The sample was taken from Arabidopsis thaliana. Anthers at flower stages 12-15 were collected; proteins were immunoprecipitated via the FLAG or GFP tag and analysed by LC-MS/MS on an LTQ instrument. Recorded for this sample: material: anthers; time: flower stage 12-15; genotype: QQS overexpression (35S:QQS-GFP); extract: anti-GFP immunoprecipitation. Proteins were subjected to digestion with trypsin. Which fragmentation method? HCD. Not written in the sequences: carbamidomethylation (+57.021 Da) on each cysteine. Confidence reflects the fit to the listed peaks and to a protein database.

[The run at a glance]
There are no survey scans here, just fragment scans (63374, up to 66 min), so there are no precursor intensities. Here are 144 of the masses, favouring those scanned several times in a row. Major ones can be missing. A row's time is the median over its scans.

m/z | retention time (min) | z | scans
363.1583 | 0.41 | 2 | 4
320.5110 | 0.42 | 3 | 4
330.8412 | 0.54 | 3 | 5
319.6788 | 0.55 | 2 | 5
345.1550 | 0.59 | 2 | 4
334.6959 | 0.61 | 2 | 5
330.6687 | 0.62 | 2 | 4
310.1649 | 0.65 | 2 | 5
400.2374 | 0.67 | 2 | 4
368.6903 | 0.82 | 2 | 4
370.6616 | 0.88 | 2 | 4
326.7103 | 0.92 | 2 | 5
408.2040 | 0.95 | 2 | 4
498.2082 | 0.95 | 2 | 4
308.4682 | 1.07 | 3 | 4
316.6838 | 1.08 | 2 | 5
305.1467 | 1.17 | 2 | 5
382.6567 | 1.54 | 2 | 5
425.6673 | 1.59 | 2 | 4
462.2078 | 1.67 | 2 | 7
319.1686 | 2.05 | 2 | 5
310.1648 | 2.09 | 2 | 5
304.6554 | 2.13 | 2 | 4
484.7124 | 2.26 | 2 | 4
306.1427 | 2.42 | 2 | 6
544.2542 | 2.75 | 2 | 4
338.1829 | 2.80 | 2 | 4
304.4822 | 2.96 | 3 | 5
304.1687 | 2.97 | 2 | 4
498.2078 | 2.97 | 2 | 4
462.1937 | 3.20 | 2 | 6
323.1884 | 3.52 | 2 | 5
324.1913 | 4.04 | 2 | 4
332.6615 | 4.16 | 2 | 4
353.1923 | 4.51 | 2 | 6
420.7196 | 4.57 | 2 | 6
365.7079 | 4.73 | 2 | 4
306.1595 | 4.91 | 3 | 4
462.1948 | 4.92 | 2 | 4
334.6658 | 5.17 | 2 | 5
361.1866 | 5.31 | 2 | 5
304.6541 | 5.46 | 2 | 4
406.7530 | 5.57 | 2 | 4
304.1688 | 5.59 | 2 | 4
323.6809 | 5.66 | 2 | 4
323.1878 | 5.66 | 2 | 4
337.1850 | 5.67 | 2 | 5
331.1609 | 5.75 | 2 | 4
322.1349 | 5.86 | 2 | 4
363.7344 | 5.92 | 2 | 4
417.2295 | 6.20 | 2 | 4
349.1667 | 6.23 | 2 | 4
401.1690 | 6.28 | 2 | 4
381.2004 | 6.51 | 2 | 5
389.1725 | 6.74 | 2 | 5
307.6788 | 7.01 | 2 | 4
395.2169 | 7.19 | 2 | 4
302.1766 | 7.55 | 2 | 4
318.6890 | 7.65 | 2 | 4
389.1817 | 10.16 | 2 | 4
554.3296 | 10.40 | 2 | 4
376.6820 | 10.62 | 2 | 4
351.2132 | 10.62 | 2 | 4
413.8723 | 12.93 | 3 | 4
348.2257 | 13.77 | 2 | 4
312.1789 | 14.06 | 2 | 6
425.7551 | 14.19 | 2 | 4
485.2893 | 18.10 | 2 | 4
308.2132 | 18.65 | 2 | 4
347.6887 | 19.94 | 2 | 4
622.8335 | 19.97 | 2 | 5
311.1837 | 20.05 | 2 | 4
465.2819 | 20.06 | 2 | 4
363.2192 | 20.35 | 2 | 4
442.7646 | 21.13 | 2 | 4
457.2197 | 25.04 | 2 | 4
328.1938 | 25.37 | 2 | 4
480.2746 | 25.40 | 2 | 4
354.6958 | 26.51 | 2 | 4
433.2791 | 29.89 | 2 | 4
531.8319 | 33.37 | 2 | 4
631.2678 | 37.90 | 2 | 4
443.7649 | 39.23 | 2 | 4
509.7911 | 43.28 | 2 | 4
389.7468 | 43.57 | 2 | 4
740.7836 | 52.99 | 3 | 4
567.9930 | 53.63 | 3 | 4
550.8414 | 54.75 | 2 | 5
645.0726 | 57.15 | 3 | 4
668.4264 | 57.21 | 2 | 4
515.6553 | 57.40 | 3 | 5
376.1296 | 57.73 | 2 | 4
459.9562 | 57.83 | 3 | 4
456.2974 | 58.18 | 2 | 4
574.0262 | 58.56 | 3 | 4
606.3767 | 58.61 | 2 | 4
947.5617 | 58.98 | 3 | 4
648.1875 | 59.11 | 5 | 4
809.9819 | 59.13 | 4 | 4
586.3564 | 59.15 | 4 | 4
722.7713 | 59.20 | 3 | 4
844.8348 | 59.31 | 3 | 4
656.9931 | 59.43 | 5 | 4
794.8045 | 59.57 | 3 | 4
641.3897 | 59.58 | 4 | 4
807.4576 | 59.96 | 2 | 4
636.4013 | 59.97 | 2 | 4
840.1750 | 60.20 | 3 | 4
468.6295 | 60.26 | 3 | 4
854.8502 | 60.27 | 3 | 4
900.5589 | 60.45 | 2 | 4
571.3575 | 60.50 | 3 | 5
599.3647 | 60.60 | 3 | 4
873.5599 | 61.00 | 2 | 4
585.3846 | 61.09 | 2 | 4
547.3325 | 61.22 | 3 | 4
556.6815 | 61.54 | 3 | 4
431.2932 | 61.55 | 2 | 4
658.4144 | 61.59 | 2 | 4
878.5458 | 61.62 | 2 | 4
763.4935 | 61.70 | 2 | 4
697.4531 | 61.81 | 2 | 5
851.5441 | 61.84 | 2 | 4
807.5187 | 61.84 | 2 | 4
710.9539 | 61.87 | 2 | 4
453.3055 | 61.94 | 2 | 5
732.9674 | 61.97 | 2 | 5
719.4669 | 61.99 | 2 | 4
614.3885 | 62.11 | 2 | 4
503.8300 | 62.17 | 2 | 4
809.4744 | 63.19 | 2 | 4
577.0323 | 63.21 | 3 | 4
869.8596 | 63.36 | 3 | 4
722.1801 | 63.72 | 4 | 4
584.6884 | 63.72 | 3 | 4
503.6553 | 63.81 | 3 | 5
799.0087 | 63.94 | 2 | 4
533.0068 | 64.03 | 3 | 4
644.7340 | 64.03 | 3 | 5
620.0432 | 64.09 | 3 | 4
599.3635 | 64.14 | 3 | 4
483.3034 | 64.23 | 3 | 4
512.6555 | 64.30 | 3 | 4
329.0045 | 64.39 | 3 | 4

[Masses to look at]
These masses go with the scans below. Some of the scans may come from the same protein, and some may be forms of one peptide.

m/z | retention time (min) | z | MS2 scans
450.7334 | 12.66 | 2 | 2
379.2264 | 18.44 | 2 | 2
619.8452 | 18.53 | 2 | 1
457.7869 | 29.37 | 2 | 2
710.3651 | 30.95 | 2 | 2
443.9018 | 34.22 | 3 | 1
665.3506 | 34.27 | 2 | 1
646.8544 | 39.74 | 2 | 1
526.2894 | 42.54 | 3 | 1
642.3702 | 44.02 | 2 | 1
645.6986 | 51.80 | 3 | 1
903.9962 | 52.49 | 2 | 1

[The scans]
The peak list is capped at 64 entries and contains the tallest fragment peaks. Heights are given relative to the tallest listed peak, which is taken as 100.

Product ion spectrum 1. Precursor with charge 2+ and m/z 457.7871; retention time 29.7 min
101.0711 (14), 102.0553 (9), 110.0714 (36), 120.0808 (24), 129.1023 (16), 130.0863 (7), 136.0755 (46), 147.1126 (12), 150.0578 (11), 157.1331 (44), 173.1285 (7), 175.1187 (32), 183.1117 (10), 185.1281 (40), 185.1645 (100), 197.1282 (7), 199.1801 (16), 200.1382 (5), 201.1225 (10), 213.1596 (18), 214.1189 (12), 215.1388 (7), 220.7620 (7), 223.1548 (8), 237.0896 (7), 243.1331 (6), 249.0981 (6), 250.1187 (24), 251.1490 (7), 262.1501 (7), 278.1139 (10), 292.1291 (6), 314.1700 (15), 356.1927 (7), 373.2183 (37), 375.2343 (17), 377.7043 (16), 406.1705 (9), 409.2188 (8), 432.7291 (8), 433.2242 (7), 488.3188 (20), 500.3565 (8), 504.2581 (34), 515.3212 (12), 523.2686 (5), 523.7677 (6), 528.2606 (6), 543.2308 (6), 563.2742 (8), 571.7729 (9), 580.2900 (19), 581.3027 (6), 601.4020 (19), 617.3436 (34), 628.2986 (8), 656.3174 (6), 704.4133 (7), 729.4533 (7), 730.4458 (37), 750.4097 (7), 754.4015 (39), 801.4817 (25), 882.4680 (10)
Best hit: LEAISLLR
Confidence: favoured
Protein: DUF674 family protein (At3g09140, Q6DYD0), if the peptide is right
Assignments:
E immonium	102.0553
y1	175.1187
a2	215.1388
b2	243.1331
b3	314.1700
y4	488.3188
y5	601.4020
y7	801.4817
Looks chimeric with: LVNYQHLMPTR/3 at m/z 457.91, with b2 213.1596, y3 373.2183, y4 504.2581, y5 617.3436, y6 754.4015

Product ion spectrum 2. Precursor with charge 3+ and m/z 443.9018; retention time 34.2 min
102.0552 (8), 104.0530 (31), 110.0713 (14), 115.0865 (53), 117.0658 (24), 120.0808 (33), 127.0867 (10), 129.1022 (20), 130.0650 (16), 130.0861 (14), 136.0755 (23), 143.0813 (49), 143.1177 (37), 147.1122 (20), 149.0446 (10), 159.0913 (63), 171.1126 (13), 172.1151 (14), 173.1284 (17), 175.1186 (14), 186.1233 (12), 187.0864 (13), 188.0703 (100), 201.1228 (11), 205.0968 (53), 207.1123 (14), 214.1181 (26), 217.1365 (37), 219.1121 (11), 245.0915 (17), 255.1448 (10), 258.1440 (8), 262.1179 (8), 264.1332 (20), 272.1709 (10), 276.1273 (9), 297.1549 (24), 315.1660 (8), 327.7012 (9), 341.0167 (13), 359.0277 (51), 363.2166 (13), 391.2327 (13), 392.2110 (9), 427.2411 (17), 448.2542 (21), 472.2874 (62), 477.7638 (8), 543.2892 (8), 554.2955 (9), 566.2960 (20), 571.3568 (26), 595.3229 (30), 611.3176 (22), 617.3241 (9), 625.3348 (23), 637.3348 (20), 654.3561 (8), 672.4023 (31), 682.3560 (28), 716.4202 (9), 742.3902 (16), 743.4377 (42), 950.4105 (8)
Best hit: MLMTHVDLIEK
Confidence: probable
Protein: DNA-directed RNA polymerases II, IV and V subunit 10 (NRPB10, Q8LFJ6) (or a close relative)
Assignments:
E immonium	102.0552
M immonium	104.0530
H immonium	110.0713
y1-H2O	129.1022
y1-NH3	130.0861
y1	147.1122
a2	217.1365
y2-H2O	258.1440
y7 2+	427.2411
y8 2+	477.7638
y9 2+	543.2892
y6	716.4202

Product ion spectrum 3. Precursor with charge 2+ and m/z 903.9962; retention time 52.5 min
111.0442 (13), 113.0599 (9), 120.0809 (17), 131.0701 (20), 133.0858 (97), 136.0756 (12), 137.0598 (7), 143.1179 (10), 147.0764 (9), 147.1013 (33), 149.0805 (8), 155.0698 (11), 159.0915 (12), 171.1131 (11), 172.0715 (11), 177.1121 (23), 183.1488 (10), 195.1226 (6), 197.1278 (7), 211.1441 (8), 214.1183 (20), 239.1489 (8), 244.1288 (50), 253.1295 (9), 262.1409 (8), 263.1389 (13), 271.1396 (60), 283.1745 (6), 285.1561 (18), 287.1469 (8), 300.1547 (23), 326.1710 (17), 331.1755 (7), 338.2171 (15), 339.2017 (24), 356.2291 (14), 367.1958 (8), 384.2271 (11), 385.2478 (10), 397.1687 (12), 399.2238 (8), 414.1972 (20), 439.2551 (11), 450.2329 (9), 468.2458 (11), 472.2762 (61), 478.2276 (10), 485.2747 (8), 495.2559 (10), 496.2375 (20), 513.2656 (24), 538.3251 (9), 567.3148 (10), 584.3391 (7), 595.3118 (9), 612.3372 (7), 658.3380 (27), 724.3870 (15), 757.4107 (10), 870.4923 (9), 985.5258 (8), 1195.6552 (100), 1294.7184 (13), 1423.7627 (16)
Best hit: VNGIEVPLDLVGEPLDK
Confidence: secure
Protein: Uncharacterized protein At1g32220, chloroplastic (At1g32220, Q9FVR6)
Assignments:
int. GI-CO	143.1179
int. GI	171.1131
int. NG	172.0715
int. PL-CO	183.1488
int. VP	197.1278
int. PL	211.1441
b2	214.1183
y2-H2O	244.1288
b3-H2O	253.1295
y2	262.1409
b3	271.1396
int. NGI	285.1561
int. GIE	300.1547
int. EVP	326.1710
a4	356.2291
b4-NH3	367.1958
b4	384.2271
int. GIEV	399.2238
int. NGIE	414.1972
int. IEVP	439.2551
y4	472.2762
a5	485.2747
b5-H2O	495.2559
b5-NH3	496.2375
b5	513.2656
int. PLDLV	538.3251
a6	584.3391
b6-NH3	595.3118
b6	612.3372
y6	658.3380
y7	757.4107
y8	870.4923
y9	985.5258
y11	1195.6552
y12	1294.7184
y13	1423.7627

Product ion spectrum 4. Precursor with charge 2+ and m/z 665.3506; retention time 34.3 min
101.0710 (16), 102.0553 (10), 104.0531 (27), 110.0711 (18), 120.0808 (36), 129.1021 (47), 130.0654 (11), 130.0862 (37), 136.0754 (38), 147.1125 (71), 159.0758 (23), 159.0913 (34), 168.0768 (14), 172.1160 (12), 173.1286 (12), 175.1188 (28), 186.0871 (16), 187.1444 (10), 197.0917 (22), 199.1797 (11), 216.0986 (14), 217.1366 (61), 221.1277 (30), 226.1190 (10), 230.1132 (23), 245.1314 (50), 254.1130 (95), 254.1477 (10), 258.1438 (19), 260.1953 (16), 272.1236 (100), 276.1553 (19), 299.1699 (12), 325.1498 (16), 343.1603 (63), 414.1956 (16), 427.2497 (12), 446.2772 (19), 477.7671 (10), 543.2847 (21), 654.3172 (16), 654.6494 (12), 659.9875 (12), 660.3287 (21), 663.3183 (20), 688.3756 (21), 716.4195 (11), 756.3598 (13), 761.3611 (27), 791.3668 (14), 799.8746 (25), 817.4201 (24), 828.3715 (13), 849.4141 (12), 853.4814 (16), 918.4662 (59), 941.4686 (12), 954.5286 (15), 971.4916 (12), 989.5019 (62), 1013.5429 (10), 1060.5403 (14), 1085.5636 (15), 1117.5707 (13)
Same neutral mass as scan 2, in a different charge state and at about the same time. Shared peaks include that scan's y1, y6, y7 2+, y8 2+ and y9 2+.
Best hit: MLMTHVDLIEK
Confidence: secure
Protein: DNA-directed RNA polymerases II, IV and V subunit 10 (NRPB10, Q8LFJ6) (or a close relative)
Assignments:
E immonium	102.0553
M immonium	104.0531
H immonium	110.0711
y1-H2O	129.1021
y1-NH3	130.0862
y1	147.1125
a2	217.1366
b2	245.1314
y2-H2O	258.1438
y2	276.1553
y7 2+	427.2497
y8 2+	477.7671
y9 2+	543.2847
y6	716.4195
b7	828.3715
y7	853.4814
b8	941.4686
y8	954.5286
y9	1085.5636

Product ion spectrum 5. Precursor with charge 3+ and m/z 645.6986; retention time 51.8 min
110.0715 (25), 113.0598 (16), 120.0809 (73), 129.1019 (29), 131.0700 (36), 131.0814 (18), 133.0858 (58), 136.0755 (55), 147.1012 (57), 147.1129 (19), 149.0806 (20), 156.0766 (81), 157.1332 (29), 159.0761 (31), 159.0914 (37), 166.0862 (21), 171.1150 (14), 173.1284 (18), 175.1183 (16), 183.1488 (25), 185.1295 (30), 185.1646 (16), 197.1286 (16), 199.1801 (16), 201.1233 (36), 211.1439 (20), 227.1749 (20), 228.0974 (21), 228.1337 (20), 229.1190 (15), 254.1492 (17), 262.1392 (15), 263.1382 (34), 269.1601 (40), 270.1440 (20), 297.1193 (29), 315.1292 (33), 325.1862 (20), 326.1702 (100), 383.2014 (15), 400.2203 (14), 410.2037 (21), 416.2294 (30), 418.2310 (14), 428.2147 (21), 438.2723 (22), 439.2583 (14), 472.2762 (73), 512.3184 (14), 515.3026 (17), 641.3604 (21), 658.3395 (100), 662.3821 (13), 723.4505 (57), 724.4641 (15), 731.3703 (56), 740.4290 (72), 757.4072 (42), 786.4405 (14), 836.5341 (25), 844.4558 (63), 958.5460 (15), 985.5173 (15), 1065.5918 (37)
Compared with scan 3, this peptide measures about 128.10 Da heavier. The peaks in common include that scan's y2, y4, y6, y7 and y9. Moved by the same mass: scan 3's b4 to 512.3184 (b5 here), b5 to 641.3604 (b6 here), b6 to 740.4290 (b7 here).
Best hit: KVNGIEVPLDLVGEPLDK
Confidence: secure
Protein: Uncharacterized protein At1g32220, chloroplastic (At1g32220, Q9FVR6)
Assignments:
y1-H2O	129.1019
y1	147.1129
b2-NH3	211.1439
y2	262.1392
b3-NH3	325.1862
int. EVP	326.1702
y4	472.2762
b5	512.3184
b6	641.3604
y6	658.3395
b7	740.4290
y7	757.4072
y9	985.5173
b10	1065.5918

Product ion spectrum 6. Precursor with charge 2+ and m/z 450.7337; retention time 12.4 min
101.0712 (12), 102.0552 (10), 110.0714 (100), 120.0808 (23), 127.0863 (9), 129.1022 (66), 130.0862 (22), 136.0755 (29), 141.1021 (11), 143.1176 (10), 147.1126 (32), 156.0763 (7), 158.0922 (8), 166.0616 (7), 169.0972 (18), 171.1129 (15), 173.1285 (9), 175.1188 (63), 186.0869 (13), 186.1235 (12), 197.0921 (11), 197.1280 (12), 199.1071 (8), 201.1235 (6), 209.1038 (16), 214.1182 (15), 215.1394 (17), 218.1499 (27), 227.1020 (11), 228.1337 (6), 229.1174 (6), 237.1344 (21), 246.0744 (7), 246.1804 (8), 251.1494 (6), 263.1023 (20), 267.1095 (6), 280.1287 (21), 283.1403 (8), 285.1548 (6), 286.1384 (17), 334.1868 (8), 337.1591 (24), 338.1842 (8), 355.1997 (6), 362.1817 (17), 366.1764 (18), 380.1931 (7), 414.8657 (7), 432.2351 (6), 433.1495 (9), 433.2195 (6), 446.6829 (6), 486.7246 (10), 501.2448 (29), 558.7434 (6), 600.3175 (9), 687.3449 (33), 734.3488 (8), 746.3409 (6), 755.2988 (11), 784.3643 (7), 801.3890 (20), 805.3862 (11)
Best hit: VNSVYYR
Confidence: secure
Protein: Dolichyl-diphosphooligosaccharide--protein glycosyltransferase subunit 1B (OST1B, Q9ZUA0)
Assignments:
Y immonium	136.0755
y1-NH3	158.0922
y1	175.1188
a2	186.1235
b2-NH3	197.0921
b2	214.1182
b3-H2O	283.1403
y2	338.1842
y3	501.2448
y4	600.3175
y5	687.3449
y6-NH3	784.3643
y6	801.3890

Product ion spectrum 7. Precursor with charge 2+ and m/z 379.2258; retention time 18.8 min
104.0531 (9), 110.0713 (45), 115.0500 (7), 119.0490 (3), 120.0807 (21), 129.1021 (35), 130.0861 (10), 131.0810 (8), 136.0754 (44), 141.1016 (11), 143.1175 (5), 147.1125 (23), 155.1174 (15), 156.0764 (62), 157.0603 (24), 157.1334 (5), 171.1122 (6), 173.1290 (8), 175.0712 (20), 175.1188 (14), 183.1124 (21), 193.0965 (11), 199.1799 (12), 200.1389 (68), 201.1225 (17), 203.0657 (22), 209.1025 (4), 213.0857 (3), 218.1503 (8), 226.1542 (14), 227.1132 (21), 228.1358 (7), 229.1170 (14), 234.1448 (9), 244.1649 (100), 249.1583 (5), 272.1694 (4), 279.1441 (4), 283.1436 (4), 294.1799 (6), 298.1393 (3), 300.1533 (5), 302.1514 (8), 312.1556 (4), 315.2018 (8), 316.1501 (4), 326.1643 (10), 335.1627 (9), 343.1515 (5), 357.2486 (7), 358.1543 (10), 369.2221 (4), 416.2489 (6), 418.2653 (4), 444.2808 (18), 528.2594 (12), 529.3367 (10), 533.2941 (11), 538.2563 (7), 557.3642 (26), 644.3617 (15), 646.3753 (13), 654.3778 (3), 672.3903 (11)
Best hit: LDLTAPK
Confidence: probable
Protein: BAHD acyltransferase DCR (DCR, Q9FF86)
Assignments:
y1-H2O	129.1021
y1-NH3	130.0861
y1	147.1125
a2	201.1225
y2-H2O	226.1542
b2	229.1170
y2	244.1649
y3	315.2018
y4	416.2489
y5	529.3367
y6	644.3617

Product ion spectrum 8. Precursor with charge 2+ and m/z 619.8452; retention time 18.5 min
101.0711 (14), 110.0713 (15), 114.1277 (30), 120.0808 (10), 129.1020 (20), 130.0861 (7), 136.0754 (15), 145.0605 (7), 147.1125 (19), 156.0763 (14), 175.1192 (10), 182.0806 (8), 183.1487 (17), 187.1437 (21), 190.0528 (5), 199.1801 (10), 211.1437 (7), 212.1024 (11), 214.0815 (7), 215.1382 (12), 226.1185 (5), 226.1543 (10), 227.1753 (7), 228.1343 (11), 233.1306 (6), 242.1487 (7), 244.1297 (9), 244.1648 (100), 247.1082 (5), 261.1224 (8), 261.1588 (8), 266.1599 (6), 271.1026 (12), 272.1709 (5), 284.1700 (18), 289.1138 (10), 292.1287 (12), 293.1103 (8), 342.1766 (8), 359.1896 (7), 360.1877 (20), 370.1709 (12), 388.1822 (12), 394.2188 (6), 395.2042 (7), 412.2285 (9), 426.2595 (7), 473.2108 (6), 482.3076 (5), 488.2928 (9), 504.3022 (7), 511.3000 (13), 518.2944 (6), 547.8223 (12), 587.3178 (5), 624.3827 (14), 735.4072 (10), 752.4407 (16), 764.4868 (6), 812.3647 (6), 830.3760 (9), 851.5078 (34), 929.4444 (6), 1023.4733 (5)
Best hit: GSSGVVQLVQHK
Confidence: secure
Protein: Mitogen-activated protein kinase kinase 2 (MKK2, Q9S7U9)
Assignments:
Q immonium	101.0711
H immonium	110.0713
y1-H2O	129.1020
y1-NH3	130.0861
b2	145.0605
y1	147.1125
b3-H2O	214.0815
int. SGV-H2O	226.1185
int. SGV	244.1297
y2-H2O	266.1599
b4-H2O	271.1026
y2	284.1700
b4	289.1138
a5	360.1877
b5-H2O	370.1709
b5	388.1822
y3-H2O	394.2188
y3-NH3	395.2042
y3	412.2285
y7 2+	426.2595
y9 2+	504.3022
y4	511.3000
y10 2+	547.8223
y5	624.3827
y6-NH3	735.4072
y6	752.4407
y7	851.5078

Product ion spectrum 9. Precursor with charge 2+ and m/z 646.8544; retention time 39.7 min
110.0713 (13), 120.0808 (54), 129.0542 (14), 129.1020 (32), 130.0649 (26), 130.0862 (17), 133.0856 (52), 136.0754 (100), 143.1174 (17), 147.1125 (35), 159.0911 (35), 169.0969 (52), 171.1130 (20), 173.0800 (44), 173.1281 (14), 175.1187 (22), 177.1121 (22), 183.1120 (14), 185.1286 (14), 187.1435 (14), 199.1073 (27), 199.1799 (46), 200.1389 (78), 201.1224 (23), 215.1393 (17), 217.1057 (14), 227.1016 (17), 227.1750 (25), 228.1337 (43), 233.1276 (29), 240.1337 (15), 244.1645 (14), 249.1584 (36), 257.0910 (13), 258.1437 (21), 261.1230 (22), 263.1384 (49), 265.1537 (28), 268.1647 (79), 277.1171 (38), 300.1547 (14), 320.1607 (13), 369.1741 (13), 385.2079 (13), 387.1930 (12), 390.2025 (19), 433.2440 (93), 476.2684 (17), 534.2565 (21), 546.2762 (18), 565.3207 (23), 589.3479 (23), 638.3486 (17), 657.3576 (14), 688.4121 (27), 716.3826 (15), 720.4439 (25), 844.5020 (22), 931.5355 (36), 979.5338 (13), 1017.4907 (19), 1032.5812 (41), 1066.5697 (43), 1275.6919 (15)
Best hit: YPTSGVVLRPGF
Confidence: secure
Protein: Uncharacterized protein At1g32220, chloroplastic (At1g32220, Q9FVR6)
Assignments:
F immonium	120.0808
Y immonium	136.0754
a2	233.1276
b2	261.1230
y3	320.1607
y11 2+	565.3207
y5	589.3479
y6	688.4121
y8	844.5020
y9	931.5355
y10	1032.5812

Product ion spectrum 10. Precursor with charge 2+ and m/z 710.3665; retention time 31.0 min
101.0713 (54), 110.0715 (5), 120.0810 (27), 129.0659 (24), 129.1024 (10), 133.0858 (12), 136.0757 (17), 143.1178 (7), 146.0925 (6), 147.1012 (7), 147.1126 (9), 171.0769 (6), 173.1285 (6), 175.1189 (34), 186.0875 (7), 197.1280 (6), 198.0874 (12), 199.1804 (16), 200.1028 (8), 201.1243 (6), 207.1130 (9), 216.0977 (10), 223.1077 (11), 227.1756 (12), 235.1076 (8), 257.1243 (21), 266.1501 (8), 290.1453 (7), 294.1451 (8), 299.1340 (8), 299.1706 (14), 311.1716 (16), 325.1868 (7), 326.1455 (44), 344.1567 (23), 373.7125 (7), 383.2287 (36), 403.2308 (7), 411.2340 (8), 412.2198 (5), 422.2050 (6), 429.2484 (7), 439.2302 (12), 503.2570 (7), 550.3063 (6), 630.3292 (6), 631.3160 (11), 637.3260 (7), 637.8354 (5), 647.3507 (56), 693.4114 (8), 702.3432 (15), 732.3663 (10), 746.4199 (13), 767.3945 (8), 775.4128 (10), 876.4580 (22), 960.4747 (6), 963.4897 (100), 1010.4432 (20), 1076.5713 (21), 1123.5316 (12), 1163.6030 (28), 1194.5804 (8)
Best hit: GAQSISTQPFLDR
Confidence: secure
Protein: BAHD acyltransferase DCR (DCR, Q9FF86)
Assignments:
a2	101.0713
F immonium	120.0810
b2	129.0659
int. SI-CO	173.1285
y1	175.1189
int. QS-H2O	198.0874
int. AQ	200.1028
int. SI	201.1243
int. QS	216.0977
b3	257.1243
y2	290.1453
b4-H2O	326.1455
b4	344.1567
y3	403.2308
b5-H2O	439.2302
y5-NH3	630.3292
y11-H2O 2+	637.3260
y5	647.3507
y6	775.4128
y7	876.4580
y8	963.4897
y9	1076.5713
y10	1163.6030

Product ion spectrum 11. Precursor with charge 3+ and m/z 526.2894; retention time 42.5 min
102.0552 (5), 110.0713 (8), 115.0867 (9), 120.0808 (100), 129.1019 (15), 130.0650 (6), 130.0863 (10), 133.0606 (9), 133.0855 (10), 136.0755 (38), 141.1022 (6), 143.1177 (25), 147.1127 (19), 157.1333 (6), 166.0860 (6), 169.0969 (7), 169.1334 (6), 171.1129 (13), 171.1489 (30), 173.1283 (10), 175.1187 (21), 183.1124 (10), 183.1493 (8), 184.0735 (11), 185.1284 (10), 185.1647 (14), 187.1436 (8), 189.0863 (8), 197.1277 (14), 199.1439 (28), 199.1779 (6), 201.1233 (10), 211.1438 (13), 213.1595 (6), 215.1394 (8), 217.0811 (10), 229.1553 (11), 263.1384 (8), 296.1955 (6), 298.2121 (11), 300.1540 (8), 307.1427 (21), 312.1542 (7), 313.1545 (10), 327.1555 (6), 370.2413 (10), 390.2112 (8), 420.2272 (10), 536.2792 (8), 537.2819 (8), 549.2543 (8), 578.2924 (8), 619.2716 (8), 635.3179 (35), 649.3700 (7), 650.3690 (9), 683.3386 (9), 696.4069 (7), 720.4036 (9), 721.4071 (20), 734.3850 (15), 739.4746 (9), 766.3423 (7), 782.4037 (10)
Best hit: VVVLGGNGFVGSAICK
Confidence: secure
Protein: Uncharacterized protein At1g32220, chloroplastic (At1g32220, Q9FVR6)
Assignments:
F immonium	120.0808
y1-H2O	129.1019
y1-NH3	130.0863
y1	147.1127
a2	171.1489
b2	199.1439
b3	298.2121
y2	307.1427
y3	420.2272
y5	578.2924
y6	635.3179
b8	696.4069
y7	734.3850

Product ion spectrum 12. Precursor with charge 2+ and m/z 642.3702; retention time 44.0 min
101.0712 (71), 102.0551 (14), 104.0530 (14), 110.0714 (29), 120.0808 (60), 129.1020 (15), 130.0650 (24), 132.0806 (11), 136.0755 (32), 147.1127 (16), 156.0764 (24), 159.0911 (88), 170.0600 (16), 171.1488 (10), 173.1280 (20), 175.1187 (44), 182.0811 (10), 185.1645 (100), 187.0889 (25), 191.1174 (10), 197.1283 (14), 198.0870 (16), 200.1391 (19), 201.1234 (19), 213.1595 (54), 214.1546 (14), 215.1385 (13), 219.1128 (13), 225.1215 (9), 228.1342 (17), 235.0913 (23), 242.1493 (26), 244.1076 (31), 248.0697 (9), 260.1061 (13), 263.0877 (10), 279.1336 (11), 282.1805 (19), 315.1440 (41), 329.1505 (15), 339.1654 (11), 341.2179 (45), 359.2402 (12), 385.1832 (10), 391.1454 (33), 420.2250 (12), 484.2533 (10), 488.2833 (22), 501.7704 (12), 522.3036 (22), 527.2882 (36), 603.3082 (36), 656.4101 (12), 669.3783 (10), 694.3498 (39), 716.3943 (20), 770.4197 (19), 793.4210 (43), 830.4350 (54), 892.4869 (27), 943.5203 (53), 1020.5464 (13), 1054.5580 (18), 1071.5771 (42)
Best hit: VIQLNIDEAIR
Confidence: secure
Protein: Mitogen-activated protein kinase kinase 2 (MKK2, Q9S7U9)
Assignments:
Q immonium	101.0712
E immonium	102.0551
y1	175.1187
a2	185.1645
b2	213.1595
b3	341.2179
y3	359.2402
y4	488.2833
y9-H2O 2+	527.2882
y5	603.3082
y6	716.3943
y7	830.4350
y8	943.5203
y9-NH3	1054.5580
y9	1071.5771

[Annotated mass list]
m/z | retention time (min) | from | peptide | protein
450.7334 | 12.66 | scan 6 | VNSVYYR | OST1B
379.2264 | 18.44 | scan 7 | LDLTAPK | DCR
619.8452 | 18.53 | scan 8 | GSSGVVQLVQHK | MKK2
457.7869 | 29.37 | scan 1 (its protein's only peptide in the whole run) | LEAISLLR (uncertain) | DUF674 family protein (Q6DYD0), if the peptide is right (rests on one peptide)
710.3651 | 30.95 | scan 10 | GAQSISTQPFLDR | DCR
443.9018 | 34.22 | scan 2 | MLMTHVDLIEK | NRPB10 (or a close relative)
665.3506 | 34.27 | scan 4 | MLMTHVDLIEK | NRPB10 (or a close relative)
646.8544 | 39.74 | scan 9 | YPTSGVVLRPGF | At1g32220
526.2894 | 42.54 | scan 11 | VVVLGGNGFVGSAICK | At1g32220
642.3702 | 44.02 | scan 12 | VIQLNIDEAIR | MKK2
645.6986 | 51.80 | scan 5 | KVNGIEVPLDLVGEPLDK | At1g32220
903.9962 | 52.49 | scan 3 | VNGIEVPLDLVGEPLDK | At1g32220

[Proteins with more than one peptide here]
- Scans 3, 5, 9 and 11: 4 peptides of Uncharacterized protein At1g32220, chloroplastic (At1g32220, Q9FVR6). These scans cover residues 65-80, 200-211 and 217-234 of its 296 residues.
- Scans 7 and 10: 2 peptides of BAHD acyltransferase DCR (DCR, Q9FF86). These scans cover residues 189-201 and 211-217 of its 484 residues.
- Scans 8 and 12: 2 peptides of Mitogen-activated protein kinase kinase 2 (MKK2, Q9S7U9). These scans cover residues 79-90 and 100-110 of its 363 residues.